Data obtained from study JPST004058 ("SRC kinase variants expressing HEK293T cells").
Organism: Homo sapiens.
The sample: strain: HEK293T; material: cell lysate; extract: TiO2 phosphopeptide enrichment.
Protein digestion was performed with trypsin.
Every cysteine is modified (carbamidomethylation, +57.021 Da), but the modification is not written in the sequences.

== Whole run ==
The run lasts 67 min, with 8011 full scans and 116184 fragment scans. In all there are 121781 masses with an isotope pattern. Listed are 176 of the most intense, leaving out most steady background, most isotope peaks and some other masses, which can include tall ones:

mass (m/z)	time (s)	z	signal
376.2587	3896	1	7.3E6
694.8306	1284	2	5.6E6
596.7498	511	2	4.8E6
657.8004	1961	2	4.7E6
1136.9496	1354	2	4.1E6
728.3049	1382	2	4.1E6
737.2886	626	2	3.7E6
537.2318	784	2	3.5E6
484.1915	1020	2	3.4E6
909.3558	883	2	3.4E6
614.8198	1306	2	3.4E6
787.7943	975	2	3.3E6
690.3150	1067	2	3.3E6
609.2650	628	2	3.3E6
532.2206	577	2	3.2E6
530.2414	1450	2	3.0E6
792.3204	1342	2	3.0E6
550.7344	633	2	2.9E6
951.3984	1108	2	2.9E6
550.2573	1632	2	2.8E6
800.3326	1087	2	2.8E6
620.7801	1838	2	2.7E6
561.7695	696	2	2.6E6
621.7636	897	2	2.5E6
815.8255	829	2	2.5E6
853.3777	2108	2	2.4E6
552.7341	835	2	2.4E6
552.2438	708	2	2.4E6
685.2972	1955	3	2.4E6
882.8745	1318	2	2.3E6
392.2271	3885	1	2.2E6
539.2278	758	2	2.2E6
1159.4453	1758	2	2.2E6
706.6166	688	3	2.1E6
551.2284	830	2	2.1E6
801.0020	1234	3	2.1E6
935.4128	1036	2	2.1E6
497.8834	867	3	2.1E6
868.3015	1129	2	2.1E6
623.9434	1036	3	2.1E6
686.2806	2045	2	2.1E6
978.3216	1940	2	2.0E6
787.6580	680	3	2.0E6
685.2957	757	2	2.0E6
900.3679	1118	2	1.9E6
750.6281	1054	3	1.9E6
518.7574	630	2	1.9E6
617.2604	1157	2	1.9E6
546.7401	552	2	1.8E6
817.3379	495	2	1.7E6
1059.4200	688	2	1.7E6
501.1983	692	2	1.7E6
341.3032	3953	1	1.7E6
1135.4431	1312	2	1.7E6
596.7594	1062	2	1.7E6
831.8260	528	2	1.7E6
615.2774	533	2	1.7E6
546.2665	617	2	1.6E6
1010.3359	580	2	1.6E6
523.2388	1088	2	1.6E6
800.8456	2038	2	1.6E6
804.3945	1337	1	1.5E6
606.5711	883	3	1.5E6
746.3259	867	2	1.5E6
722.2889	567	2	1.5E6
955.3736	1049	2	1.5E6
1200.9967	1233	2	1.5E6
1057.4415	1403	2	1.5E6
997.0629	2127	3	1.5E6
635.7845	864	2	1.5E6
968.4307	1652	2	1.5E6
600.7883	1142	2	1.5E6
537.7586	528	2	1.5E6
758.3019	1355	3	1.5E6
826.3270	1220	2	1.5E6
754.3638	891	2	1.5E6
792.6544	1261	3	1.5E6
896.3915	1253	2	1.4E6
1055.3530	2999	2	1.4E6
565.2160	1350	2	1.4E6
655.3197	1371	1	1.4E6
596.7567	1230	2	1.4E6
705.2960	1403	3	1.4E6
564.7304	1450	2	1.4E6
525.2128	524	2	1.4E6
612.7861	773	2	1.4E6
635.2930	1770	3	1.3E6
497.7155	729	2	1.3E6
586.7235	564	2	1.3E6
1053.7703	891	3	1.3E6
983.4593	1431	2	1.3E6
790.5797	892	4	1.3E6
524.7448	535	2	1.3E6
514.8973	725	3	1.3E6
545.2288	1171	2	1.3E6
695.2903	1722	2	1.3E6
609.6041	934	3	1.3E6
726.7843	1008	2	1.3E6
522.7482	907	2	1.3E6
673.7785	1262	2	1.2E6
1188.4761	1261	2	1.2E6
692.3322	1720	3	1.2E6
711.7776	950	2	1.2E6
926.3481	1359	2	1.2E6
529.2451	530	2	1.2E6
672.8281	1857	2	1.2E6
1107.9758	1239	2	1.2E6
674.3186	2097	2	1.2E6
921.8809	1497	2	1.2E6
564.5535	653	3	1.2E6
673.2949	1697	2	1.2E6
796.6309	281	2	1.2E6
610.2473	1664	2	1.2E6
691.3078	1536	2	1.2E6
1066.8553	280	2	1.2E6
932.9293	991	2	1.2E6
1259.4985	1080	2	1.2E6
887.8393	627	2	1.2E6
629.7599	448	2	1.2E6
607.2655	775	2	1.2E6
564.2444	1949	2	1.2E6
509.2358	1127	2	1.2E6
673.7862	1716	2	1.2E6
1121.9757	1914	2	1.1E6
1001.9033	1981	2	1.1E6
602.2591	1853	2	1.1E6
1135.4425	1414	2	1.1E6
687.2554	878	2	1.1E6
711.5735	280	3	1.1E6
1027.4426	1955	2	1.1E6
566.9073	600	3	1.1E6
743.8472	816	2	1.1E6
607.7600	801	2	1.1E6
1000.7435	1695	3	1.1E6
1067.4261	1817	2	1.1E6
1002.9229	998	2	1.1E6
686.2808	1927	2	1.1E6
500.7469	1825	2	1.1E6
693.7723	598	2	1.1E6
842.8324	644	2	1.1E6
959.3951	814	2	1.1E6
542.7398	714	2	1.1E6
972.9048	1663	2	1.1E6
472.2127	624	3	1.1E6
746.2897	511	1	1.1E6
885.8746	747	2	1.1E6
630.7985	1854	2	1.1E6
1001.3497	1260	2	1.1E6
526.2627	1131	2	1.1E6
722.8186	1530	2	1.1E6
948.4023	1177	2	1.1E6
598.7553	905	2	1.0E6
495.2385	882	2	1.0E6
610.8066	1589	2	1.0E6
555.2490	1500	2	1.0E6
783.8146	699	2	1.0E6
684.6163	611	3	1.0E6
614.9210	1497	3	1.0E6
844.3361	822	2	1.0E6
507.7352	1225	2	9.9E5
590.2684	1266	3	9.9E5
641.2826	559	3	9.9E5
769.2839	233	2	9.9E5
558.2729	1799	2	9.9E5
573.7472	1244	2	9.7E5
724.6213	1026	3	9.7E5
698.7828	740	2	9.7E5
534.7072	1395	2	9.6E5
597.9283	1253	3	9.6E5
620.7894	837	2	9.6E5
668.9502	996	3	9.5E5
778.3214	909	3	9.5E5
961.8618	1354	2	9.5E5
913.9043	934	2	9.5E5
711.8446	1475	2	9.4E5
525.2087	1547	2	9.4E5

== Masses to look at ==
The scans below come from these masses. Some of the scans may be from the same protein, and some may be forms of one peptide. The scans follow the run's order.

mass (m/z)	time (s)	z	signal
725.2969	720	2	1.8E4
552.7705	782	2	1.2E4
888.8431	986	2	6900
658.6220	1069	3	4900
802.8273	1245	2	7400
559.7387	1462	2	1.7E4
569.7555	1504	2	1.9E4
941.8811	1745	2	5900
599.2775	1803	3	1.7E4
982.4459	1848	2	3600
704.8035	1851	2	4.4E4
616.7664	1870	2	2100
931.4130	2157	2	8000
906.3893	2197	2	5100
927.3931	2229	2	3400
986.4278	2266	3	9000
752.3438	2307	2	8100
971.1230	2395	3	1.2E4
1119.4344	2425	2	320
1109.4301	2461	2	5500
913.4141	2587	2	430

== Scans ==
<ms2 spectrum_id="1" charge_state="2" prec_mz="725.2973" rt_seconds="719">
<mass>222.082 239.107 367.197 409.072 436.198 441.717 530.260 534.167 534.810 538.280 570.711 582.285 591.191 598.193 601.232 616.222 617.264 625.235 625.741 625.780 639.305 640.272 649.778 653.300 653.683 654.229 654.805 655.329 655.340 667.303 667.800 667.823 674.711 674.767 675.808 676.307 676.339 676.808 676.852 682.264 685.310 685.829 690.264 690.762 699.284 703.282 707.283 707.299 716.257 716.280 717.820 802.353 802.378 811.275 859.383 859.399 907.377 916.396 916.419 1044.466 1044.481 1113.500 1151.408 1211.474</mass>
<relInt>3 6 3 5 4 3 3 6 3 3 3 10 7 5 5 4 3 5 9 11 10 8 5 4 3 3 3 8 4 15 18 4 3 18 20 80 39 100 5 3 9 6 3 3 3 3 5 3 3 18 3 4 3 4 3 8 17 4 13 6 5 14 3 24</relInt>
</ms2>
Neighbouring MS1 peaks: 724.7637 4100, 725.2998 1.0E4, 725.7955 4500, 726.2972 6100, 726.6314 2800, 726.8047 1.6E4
Peptide call: THS[+79.9663]QGGYGSQGYK
Confidence in the match: firm
Source protein: Phenylalanine--tRNA ligase alpha subunit (FARSA, Q9Y285)
Peak labels: 367.20 y3, 582.29 y5, 639.31 y6, 802.38 y7, 859.40 y8, 916.42 y9, 1044.48 y10, 1211.47 y11, 674.77 y12^2+, 534.17 b4, 591.19 b5, 811.28 b7, 570.71 b11^2+, 1113.50 y11-H3PO4, 625.78 y12-H3PO4^2+, 436.20 b4-H3PO4, 676.31 prec-H3PO4^2+, 716.28 prec-H2O^2+, 676.81 prec-H3PO4^2+ 13C

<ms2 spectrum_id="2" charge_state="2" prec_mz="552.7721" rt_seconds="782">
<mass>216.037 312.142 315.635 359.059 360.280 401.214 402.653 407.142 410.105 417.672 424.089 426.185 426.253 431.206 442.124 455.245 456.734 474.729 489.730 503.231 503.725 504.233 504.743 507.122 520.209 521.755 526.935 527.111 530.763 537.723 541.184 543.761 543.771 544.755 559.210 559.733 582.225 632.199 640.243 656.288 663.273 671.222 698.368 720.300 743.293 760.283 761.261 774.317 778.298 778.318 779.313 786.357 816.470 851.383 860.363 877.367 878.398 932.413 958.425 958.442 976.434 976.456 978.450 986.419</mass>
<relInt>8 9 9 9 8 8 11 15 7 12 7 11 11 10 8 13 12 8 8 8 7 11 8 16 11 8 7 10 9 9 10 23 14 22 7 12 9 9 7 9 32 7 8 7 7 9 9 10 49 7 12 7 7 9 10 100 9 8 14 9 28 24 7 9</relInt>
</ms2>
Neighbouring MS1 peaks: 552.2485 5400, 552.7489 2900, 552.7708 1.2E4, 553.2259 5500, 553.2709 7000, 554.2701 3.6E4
Peptide call: KVVDY[+79.9663]TTAK
Confidence in the match: firm
Source protein: Ras-related protein Rab-1A (RAB1A, P62820)
Peak labels: 663.27 y5, 778.30 y6, 877.37 y7, 976.43 y8, 958.43 b8, 760.28 y6-H2O, 543.76 prec-H2O^2+

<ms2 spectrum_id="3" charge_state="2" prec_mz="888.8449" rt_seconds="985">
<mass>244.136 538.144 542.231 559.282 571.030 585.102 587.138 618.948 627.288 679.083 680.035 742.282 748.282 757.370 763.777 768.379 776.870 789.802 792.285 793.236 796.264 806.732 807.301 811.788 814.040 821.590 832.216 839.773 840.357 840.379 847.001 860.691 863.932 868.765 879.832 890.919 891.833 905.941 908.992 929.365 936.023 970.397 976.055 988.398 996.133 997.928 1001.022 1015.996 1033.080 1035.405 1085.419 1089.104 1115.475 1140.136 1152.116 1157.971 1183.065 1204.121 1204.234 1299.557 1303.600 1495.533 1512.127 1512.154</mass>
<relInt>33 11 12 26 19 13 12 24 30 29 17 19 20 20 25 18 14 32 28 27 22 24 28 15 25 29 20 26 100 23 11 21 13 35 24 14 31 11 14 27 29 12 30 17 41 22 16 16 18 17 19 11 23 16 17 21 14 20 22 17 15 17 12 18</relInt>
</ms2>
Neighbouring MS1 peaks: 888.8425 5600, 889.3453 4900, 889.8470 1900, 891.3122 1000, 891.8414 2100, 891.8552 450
Peptide call: SRS[+79.9663]TTELDDY[+79.9663]STNK
Confidence in the match: speculative
Runners-up: S[+79.9663]RSTTELDDY[+79.9663]STNK (speculative); SRST[+79.9663]TELDDY[+79.9663]STNK (speculative); SRSTT[+79.9663]ELDDY[+79.9663]STNK (speculative)
Localization is not certain.
Source protein: LIM domain only protein 7 (LMO7, Q8WWI1)
Peak labels, assuming the first: 807.30 y6, 1035.41 y8, 244.14 b2, 742.28 b6, 970.40 b8, 1085.42 b9, 757.37 b7-H3PO4, 879.83 prec-H2O^2+

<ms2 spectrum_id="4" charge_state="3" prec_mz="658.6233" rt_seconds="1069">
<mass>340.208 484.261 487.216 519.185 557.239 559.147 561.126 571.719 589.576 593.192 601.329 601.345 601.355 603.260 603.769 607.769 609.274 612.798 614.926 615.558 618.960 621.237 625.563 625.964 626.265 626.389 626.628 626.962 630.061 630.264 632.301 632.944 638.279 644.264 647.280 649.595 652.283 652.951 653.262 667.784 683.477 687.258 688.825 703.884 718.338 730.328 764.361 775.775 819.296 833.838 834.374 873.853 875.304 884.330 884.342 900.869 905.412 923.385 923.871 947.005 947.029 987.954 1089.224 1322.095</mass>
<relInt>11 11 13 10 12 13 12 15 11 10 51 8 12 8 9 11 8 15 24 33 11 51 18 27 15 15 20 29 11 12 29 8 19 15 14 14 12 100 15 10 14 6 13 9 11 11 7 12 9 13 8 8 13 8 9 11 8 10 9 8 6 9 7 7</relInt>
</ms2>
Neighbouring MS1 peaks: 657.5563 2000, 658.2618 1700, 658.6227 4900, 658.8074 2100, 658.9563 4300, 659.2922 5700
Peptide call: KVYQY[+79.9663]SNSRS[+79.9663]PSLER
Confidence in the match: tentative
Runners-up: KVY[+79.9663]QYSNSRS[+79.9663]PSLER (tentative)
Localization is not certain.
Source protein: Zinc finger E-box-binding homeobox 2 (ZEB2, O60315), if the peptide is right
Peak labels, assuming the first: 601.33 y5, 873.85 y13^2+, 923.39 y14^2+, 603.77 b9^2+, 687.26 b10^2+, 638.28 b10-H3PO4^2+, 730.33 b12-H3PO4^2+, 625.96 prec-H3PO4^3+, 652.95 prec-NH3^3+

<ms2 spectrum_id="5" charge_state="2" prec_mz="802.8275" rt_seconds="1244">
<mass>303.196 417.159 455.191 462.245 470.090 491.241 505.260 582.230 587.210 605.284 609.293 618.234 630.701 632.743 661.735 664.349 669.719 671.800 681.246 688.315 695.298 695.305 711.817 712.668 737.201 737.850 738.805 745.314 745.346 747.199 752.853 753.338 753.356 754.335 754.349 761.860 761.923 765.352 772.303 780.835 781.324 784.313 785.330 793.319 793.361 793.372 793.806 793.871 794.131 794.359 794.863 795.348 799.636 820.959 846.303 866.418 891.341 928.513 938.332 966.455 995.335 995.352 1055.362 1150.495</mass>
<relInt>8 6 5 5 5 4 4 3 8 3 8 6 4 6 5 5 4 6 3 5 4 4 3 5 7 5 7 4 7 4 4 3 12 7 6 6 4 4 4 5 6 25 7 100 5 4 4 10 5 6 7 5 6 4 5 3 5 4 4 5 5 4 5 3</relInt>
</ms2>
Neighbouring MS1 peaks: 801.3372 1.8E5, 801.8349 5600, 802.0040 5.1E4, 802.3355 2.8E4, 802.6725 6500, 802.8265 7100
Peptide call: ELAGHTGY[+79.9663]LSCCR isolated at M+1
Confidence in the match: speculative
Source protein: Guanine nucleotide-binding protein G(I)/G(S)/G(T) subunit beta-1 (GNB1, P62873), if the peptide is right
Peak labels: 695.30 y5, 938.33 y6, 995.35 y7, 609.29 b6, 891.34 b8-H2O, 753.34 prec-H3PO4^2+, 793.32 prec-H2O^2+, 793.81 prec-NH3^2+

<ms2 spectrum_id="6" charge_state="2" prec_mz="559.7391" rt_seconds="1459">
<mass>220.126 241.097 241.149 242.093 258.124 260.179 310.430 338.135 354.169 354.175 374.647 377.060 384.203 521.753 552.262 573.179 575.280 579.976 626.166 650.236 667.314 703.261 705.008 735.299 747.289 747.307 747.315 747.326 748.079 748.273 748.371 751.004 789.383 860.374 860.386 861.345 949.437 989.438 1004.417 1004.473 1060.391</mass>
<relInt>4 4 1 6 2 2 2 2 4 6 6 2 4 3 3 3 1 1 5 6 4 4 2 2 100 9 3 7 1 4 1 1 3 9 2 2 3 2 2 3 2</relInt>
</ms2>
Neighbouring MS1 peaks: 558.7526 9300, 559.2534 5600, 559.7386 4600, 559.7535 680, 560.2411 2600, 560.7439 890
Peptide call: NGSIPTY[+79.9663]MR
Confidence in the match: good
Runners-up: NGSIPT[+79.9663]YMR (speculative)
Localization is not certain.
Source protein: CLIP-associating protein 2 (CLASP2, O75122)
Peak labels, assuming the first: 650.24 y4, 747.29 y5, 860.37 y6, 1004.42 y8, 241.10 b3-H2O, 354.18 b4-H2O, 573.18 internal PTY[+79.9663]M

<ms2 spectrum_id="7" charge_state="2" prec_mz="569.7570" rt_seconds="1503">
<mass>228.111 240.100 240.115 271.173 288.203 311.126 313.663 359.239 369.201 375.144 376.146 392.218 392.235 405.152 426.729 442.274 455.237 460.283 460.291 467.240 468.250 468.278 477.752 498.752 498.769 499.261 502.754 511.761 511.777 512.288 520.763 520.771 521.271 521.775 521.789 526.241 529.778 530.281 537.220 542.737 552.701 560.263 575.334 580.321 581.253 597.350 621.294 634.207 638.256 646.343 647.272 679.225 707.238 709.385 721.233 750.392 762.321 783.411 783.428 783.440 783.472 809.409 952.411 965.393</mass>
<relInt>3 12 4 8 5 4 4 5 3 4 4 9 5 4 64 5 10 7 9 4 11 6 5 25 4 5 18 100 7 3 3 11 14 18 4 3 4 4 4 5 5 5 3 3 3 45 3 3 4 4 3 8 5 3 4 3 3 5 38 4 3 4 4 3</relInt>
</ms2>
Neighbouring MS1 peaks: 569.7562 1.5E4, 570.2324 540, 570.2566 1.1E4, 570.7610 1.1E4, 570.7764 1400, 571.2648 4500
Peptide call: STS[+79.9663]WHTALR
Confidence in the match: good
Source protein: Triple functional domain protein (TRIO, O75962)
Peak labels: 288.20 y2, 359.24 y3, 460.29 y4, 597.35 y5, 783.43 y6, 392.22 y6^2+, 526.24 y8^2+, 679.23 b5, 442.27 y4-H2O, 580.32 y5-NH3, 426.73 y7-H3PO4^2+, 581.25 b5-H3PO4, 520.76 prec-H3PO4^2+

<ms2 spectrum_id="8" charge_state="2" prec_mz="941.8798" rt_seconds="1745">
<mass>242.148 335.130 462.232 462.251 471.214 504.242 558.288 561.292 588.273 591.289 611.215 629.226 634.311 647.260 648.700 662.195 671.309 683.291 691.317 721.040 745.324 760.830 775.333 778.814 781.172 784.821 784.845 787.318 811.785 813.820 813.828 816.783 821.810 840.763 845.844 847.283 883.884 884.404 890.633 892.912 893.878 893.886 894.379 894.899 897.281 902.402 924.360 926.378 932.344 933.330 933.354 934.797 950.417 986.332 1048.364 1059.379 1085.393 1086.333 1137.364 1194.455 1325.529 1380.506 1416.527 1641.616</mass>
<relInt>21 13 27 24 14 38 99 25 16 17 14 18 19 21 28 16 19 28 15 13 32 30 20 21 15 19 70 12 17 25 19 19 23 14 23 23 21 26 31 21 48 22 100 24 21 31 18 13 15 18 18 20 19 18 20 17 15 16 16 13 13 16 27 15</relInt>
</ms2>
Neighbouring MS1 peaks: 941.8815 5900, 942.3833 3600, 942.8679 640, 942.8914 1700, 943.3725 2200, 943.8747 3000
Peptide call: IQFDEGY[+79.9663]DNYPGQEK
Confidence in the match: good
Source protein: Small ribosomal subunit protein mS31 (MRPS31, Q92665)
Peak labels: 558.29 y5, 950.42 y8, 1641.62 y13, 242.15 b2, 504.24 b4, 933.33 b7, 1048.36 b8, 933.35 prec-NH3^2+

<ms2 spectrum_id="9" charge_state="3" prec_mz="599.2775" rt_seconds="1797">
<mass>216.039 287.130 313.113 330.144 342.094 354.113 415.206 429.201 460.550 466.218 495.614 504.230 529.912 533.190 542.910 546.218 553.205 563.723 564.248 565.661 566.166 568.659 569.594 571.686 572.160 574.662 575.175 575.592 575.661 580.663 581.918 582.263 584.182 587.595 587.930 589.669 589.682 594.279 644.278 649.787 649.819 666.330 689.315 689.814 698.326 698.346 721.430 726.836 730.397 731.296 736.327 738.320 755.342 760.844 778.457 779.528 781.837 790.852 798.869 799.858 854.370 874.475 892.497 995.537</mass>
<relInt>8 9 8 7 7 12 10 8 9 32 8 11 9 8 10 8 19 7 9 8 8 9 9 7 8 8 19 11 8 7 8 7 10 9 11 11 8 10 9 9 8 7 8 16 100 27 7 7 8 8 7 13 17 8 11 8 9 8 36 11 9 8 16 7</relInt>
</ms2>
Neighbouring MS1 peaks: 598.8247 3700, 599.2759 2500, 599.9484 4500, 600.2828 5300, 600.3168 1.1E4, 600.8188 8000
Peptide call: AQSNPY[+79.9663]YNGPHLNLK
Confidence in the match: tentative
Runners-up: AQSNPYY[+79.9663]NGPHLNLK (tentative)
Localization is not certain.
Source protein: LIM domain only protein 7 (LMO7, Q8WWI1)
Peak labels, assuming the first: 721.43 y6, 778.46 y7, 892.50 y8, 698.33 y11^2+, 755.34 y12^2+, 798.87 y13^2+, 575.59 y14^3+, 287.13 b3, 689.81 y11-NH3^2+, 854.37 y14-NH3^2+, 216.04 immonium Y(ph)

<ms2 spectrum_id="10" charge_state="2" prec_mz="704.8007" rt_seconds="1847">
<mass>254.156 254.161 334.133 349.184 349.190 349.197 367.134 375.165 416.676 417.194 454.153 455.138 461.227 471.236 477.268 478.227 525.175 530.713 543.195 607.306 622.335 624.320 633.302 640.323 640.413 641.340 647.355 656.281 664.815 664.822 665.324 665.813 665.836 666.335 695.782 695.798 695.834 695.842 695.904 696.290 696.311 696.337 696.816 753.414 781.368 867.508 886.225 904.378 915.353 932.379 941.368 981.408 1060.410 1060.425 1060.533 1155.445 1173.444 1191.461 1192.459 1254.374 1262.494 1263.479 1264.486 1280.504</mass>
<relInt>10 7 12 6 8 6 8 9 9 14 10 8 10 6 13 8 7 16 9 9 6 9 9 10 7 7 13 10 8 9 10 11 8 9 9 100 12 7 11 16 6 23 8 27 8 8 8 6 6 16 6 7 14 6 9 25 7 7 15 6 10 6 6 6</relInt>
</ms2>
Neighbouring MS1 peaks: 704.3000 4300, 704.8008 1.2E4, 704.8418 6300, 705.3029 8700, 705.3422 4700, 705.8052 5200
Peptide call: RPTDY[+79.9663]FAEMAK
Confidence in the match: firm
Source protein: Probable rRNA-processing protein EBP2 (EBNA1BP2, Q99848)
Peak labels: 349.19 y3, 478.23 y4, 696.34 y6, 1155.45 y9, 254.16 b2, 1060.41 b8, 530.71 b8^2+, 1191.46 b9, 1262.49 b10, 1173.44 b9-H2O, 695.80 prec-H2O^2+, 696.29 prec-NH3^2+

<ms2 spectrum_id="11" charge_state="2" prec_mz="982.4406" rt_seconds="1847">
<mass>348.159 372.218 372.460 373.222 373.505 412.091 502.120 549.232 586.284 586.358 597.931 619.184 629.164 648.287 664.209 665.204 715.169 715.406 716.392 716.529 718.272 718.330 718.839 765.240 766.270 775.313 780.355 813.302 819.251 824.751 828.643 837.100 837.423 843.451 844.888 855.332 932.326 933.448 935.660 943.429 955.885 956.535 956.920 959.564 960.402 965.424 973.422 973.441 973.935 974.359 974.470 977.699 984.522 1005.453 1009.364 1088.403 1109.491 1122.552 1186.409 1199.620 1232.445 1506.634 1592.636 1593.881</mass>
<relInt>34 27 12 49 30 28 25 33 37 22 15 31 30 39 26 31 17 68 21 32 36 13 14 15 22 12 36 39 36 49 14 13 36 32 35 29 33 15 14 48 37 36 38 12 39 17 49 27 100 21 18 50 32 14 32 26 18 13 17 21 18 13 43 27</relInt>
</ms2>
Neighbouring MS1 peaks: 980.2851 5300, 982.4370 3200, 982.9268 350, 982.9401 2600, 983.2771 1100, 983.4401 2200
Peptide call: YQEY[+79.9663]TNELQETLPQK
Confidence in the match: good
Source protein: Serine/threonine-protein kinase TBK1 (TBK1, Q9UHD2)
Peak labels: 372.22 y3, 586.36 y5, 715.41 y6, 843.45 y7, 956.54 y8, 1199.62 y10, 664.21 b4, 765.24 b5, 1592.64 b12, 1232.45 b9-NH3, 933.45 prec-H3PO4^2+, 973.44 prec-H2O^2+, 973.94 prec-NH3^2+

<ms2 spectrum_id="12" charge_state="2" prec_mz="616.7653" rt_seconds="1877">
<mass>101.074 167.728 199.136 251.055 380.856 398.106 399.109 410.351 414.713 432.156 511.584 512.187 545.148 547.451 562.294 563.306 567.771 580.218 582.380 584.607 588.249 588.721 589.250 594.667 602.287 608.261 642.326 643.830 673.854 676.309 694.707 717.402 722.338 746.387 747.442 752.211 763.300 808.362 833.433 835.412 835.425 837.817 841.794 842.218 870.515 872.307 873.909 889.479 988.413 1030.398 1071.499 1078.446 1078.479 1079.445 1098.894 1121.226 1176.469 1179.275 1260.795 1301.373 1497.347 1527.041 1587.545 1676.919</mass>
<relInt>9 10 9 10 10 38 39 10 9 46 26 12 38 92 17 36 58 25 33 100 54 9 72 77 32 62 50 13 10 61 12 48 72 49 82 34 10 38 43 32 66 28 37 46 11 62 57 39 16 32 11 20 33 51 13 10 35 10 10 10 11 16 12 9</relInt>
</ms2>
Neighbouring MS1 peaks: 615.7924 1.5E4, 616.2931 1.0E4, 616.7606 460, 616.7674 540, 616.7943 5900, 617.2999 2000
Peptide call: GPY[+79.9663]ICALCAK
Confidence in the match: firm
Source protein: Myc-associated zinc finger protein (MAZ, P56270)
Peak labels: 562.29 y5, 722.34 y6, 835.41 y7, 1078.45 y8, 588.25 y9^2+, 398.11 b3, 567.77 prec-H3PO4^2+, 608.26 prec-NH3^2+

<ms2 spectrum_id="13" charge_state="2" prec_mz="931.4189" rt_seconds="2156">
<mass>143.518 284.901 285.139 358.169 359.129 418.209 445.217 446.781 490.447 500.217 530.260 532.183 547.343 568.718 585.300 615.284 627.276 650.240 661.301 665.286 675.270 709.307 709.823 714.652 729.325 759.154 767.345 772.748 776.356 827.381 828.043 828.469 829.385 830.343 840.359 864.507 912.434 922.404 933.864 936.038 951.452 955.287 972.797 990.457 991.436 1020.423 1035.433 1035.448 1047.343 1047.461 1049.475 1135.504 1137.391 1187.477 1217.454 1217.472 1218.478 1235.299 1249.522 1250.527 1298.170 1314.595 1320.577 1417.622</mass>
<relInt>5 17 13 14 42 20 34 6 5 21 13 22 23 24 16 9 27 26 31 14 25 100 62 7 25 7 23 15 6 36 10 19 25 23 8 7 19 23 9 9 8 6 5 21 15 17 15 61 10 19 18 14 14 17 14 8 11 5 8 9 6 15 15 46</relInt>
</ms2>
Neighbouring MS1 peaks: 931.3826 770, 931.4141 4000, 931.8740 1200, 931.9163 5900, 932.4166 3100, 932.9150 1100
Peptide call: LAEMPADSGYPAY[+79.9663]LGAR
Confidence in the match: good
Source protein: V-type proton ATPase catalytic subunit A (ATP6V1A, P38606)
Peak labels: 827.38 y7, 990.46 y8, 1047.46 y9, 1249.52 y11, 1320.58 y12, 1417.62 y13, 709.31 y13^2+, 445.22 b4, 1035.45 b10, 830.34 y15-H2O^2+, 922.40 prec-H2O^2+, 1250.53 y11 13C

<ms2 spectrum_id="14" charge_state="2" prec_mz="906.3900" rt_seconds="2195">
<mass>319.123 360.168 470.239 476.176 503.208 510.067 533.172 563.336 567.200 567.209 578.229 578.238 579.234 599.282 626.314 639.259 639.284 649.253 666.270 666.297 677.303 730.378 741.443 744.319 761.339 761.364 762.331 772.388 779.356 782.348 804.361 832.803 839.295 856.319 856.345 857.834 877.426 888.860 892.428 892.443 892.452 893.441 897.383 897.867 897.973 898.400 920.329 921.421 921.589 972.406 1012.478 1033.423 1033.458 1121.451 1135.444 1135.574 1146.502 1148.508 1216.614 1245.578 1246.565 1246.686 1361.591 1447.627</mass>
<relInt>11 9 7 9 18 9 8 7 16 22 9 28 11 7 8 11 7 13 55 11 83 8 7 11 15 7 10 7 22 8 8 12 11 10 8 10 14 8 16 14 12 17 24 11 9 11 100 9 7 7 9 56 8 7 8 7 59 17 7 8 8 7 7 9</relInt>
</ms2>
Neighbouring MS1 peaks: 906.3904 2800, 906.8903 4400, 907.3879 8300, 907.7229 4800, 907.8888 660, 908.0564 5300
Peptide call: YSNSDVIIY[+79.9663]VGCGER
Confidence in the match: firm
Source protein: V-type proton ATPase catalytic subunit A (ATP6V1A, P38606)
Peak labels: 578.24 y5, 677.30 y6, 920.33 y7, 1033.42 y8, 1146.50 y9, 1245.58 y10, 1447.63 y12, 567.21 b5, 666.27 b6, 779.36 b7, 892.44 b8, 503.21 y4-H2O, 649.25 b6-NH3, 761.34 b7-H2O, 762.33 b7-NH3, 897.38 prec-H2O^2+, 897.87 prec-NH3^2+

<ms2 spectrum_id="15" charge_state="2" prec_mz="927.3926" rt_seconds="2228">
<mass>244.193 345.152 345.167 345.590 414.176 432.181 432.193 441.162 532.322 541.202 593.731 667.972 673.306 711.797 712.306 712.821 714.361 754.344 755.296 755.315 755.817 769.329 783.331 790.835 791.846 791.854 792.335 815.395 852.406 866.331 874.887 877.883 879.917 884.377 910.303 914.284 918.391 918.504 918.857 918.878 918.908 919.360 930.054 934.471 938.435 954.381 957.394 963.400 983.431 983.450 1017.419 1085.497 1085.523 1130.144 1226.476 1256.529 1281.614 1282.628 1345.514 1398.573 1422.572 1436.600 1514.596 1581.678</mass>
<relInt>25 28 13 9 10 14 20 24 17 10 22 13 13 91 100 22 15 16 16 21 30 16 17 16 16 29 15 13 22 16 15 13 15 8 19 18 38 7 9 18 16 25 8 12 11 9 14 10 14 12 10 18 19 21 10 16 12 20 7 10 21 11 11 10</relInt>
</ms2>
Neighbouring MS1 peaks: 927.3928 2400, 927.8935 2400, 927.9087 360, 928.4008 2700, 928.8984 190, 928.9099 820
Peptide call: SWASPVY[+79.9663]TEADGTFSR
Confidence in the match: good
Source protein: a variant or close relative of LIM domain only protein 7 (LMO7, Q8WWI1)
Peak labels: 983.45 y9, 1226.48 y10, 1422.57 y12, 711.80 y12^2+, 755.32 y13^2+, 790.84 y14^2+, 345.15 b3, 432.19 b4, 874.89 y15-H2O^2+, 414.18 b4-H2O, 954.38 b8-H2O, 918.39 prec-H2O^2+, 918.88 prec-NH3^2+, 541.20 internal PVY[+79.9663]T, 755.82 y13^2+ 13C

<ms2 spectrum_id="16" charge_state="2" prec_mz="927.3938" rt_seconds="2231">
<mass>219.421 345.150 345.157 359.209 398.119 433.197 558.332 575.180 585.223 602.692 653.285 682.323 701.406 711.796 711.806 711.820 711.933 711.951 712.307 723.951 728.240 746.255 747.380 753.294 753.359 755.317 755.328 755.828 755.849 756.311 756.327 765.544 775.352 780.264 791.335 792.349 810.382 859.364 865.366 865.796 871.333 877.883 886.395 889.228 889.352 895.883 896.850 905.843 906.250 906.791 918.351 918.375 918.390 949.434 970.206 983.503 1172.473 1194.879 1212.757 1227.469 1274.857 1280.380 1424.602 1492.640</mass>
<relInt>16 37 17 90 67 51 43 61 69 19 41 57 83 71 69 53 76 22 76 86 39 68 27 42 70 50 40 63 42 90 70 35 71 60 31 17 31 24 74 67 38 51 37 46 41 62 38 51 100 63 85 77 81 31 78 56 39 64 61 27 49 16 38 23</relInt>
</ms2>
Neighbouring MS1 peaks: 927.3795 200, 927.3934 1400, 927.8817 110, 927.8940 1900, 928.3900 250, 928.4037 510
The same precursor as scan 15 and at about the same time. Shared peaks include that scan's b3, y12^2+ and y13^2+.
Peptide call: SWASPVY[+79.9663]TEADGTFSR
Confidence in the match: good
Source protein: a variant or close relative of LIM domain only protein 7 (LMO7, Q8WWI1)
Peak labels: 682.32 y6, 753.36 y7, 711.80 y12^2+, 755.32 y13^2+, 345.16 b3, 871.33 b7, 1172.47 b10, 865.37 y8-NH3, 918.39 prec-H2O^2+

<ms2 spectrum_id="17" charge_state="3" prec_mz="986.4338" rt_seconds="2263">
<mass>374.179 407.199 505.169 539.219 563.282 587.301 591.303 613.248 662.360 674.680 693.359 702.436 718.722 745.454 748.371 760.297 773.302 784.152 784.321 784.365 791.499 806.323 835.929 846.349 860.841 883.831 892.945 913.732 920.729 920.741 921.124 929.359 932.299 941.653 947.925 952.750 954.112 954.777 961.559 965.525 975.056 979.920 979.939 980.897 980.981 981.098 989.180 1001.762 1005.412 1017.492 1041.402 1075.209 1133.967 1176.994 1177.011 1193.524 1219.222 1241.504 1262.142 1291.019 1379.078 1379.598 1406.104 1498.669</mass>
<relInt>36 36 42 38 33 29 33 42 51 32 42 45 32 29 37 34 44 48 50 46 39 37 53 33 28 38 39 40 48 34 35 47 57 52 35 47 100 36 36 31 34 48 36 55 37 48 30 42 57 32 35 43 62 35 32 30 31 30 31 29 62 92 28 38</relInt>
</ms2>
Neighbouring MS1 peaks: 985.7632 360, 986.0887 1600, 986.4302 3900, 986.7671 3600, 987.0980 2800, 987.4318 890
Peptide call: no confident match

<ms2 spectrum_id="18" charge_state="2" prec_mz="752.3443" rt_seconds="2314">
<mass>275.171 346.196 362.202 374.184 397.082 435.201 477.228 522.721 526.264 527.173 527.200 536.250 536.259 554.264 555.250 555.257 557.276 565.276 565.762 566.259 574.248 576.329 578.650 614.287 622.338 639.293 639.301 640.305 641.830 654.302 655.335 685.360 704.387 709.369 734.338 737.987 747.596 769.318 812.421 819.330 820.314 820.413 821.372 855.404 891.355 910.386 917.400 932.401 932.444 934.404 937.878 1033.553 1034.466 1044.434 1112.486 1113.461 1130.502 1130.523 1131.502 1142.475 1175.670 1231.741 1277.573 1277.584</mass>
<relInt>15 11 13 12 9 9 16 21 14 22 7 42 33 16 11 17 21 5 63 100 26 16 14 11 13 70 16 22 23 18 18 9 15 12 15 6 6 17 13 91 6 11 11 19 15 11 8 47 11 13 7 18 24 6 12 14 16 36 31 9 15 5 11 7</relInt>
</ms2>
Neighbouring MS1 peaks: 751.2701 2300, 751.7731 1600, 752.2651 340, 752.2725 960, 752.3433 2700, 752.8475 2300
Peptide call: EPFPTIY[+79.9663]VDSQK
Confidence in the match: firm
Source protein: Asparagine--tRNA ligase, cytoplasmic (NARS1, O43776)
Peak labels: 275.17 y2, 362.20 y3, 477.23 y4, 819.33 y6, 932.40 y7, 1130.52 y9, 565.76 y9^2+, 1277.58 y10, 639.29 y10^2+, 685.36 b6, 1142.48 b9, 1112.49 y9-H2O, 554.26 b5-H2O, 910.39 b7-H2O, 769.32 internal PTIY[+79.9663]VD

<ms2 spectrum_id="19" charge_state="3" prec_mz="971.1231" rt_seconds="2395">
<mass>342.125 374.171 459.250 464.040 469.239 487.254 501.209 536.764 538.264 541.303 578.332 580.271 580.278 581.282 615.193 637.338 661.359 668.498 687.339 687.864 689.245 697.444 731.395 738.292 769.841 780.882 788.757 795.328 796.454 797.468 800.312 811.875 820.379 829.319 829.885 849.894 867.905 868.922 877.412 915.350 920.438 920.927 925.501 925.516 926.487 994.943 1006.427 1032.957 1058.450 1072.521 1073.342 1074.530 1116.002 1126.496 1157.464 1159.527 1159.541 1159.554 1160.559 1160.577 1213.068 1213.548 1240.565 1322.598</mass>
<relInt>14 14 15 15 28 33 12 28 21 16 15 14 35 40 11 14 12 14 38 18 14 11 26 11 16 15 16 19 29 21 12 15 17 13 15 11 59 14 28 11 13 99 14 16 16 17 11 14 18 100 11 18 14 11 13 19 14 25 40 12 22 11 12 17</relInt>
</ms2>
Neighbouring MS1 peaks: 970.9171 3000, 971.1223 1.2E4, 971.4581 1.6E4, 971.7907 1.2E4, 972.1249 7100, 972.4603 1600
Peptide call: SLGTGAPVIESPY[+79.9663]GETISPEDAPESISK
Confidence in the match: fair
Runners-up: SLGTGAPVIES[+79.9663]PYGETISPEDAPESISK (speculative)
Localization is not certain.
Source protein: Cleavage stimulation factor subunit 2 (CSTF2, P33240)
Peak labels, assuming the first: 731.40 y7, 1072.52 y10, 536.76 y10^2+, 1159.55 y11, 580.28 y11^2+, 687.34 y13^2+, 1058.45 y19^2+, 1213.07 y22^2+, 487.25 b6, 796.45 b9, 925.50 b10, 469.24 b6-H2O

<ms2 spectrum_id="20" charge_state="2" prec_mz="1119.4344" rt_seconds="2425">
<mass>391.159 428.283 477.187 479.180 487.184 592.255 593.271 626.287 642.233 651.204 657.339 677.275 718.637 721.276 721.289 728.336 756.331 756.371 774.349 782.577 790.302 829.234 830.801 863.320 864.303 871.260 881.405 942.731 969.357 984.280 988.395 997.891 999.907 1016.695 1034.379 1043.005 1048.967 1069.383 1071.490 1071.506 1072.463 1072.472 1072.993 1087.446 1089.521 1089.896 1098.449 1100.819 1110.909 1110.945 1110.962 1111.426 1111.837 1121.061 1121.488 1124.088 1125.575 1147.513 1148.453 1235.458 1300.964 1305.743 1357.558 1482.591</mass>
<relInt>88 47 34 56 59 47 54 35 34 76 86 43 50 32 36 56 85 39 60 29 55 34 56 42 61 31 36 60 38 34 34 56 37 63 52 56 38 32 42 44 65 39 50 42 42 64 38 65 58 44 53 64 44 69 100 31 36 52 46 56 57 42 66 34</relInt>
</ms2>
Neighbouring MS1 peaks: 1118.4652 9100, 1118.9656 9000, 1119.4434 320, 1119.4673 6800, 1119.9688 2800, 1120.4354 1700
Peptide call: NEENFSCPLCS[+79.9663]YTFAYR
Confidence in the match: fair
Runners-up: NEENFSCPLCSY[+79.9663]TFAYR (speculative)
Localization is not certain.
Source protein: Zinc finger E-box-binding homeobox 2 (ZEB2, O60315)
Peak labels, assuming the first: 657.34 y5, 1357.56 y10, 997.89 y15^2+, 721.28 b6, 1110.91 prec-NH3^2+

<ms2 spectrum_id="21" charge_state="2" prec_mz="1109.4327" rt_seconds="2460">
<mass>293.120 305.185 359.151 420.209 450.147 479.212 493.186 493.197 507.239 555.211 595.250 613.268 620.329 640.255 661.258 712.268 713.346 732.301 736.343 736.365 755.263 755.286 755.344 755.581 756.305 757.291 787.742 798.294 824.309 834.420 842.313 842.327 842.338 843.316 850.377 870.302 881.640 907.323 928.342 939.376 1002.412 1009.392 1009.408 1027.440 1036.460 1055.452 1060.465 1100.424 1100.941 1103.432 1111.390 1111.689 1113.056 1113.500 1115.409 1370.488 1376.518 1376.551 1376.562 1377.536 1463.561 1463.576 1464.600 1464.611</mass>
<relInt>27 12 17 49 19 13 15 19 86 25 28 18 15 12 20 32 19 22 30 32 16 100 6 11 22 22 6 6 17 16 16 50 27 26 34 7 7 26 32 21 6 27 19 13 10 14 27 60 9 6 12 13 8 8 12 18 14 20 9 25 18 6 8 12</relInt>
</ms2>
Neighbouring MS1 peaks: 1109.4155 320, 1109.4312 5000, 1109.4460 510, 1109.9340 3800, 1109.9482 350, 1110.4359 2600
Peptide call: AEYEFDSPY[+79.9663]WDDISDSAK
Confidence in the match: good
Source protein: Calcium/calmodulin-dependent protein kinase type 1 (CAMK1, Q14012) (or a close relative)
Peak labels: 305.19 y3, 420.21 y4, 507.24 y5, 620.33 y6, 850.38 y8, 1036.46 y9, 1376.55 y11, 1463.58 y12, 732.30 y12^2+, 1009.39 y16^2+, 493.20 b4, 640.26 b5, 755.29 b6, 842.33 b7, 939.38 b8, 824.31 b7-H2O, 1100.42 prec-H2O^2+, 555.21 internal YEFD

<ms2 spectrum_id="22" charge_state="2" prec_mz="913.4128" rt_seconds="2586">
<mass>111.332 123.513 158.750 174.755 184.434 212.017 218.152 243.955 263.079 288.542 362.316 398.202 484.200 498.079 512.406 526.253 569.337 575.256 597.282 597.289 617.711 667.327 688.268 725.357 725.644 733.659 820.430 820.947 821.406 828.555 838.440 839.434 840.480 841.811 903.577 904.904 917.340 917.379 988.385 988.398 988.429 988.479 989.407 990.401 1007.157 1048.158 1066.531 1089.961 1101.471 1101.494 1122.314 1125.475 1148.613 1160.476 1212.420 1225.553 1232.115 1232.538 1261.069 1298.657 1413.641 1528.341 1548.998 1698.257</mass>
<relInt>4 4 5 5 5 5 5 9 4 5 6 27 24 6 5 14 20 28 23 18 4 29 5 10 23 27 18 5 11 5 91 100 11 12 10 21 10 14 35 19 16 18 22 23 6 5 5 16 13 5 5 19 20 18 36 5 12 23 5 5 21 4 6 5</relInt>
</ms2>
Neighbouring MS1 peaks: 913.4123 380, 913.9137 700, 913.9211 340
Peptide call: DPAEALQLPMDY[+79.9663]VQR
Confidence in the match: good
Source protein: Phenylalanine--tRNA ligase alpha subunit (FARSA, Q9Y285)
Peak labels: 988.40 y7, 1101.47 y8, 1413.64 y11, 484.20 b5, 597.29 b6, 725.36 b7, 838.44 b8, 1066.53 b10, 820.43 b8-H2O, 821.41 b8-NH3, 904.90 prec-NH3^2+, 989.41 y7 13C

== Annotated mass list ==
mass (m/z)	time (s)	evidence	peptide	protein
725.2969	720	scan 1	THS[+79.9663]QGGYGSQGYK	FARSA
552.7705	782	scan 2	KVVDY[+79.9663]TTAK	RAB1A
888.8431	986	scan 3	SRS[+79.9663]TTELDDY[+79.9663]STNK (site uncertain)	LMO7
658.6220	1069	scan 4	KVYQY[+79.9663]SNSRS[+79.9663]PSLER (only a guess)	ZEB2, if the peptide is right
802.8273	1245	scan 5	ELAGHTGY[+79.9663]LSCCR isolated at M+1 (only a guess)	GNB1, if the peptide is right
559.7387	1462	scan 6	NGSIPTY[+79.9663]MR (site uncertain)	CLASP2
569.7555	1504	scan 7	STS[+79.9663]WHTALR	TRIO
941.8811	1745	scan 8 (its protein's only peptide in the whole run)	IQFDEGY[+79.9663]DNYPGQEK	MRPS31 (rests on one peptide)
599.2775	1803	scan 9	AQSNPY[+79.9663]YNGPHLNLK (site uncertain)	LMO7
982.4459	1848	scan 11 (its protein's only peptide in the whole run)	YQEY[+79.9663]TNELQETLPQK	TBK1 (rests on one peptide)
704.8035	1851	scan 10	RPTDY[+79.9663]FAEMAK	EBNA1BP2
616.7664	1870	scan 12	GPY[+79.9663]ICALCAK	MAZ
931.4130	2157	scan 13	LAEMPADSGYPAY[+79.9663]LGAR	ATP6V1A
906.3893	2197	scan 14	YSNSDVIIY[+79.9663]VGCGER	ATP6V1A
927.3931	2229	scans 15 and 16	SWASPVY[+79.9663]TEADGTFSR	a variant or close relative of LMO7
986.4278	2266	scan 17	not assigned	-
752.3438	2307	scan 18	EPFPTIY[+79.9663]VDSQK	NARS1
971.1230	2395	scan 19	SLGTGAPVIESPY[+79.9663]GETISPEDAPESISK (site uncertain)	CSTF2
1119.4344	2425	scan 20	NEENFSCPLCS[+79.9663]YTFAYR (site uncertain)	ZEB2
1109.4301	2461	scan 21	AEYEFDSPY[+79.9663]WDDISDSAK	CAMK1 (or a close relative)
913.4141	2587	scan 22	DPAEALQLPMDY[+79.9663]VQR	FARSA

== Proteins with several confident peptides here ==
- Scans 1 and 22: 2 peptides of Phenylalanine--tRNA ligase alpha subunit (FARSA, Q9Y285). These scans cover residues 281-295 and 299-311 of its 508 residues.
- Scans 3, 9, 15 and 16: 3 peptides of LIM domain only protein 7 (LMO7, Q8WWI1) or of its close relatives.
- Scans 13 and 14: 2 peptides of V-type proton ATPase catalytic subunit A (ATP6V1A, P38606). These scans cover residues 266-280 and 365-381 of its 617 residues.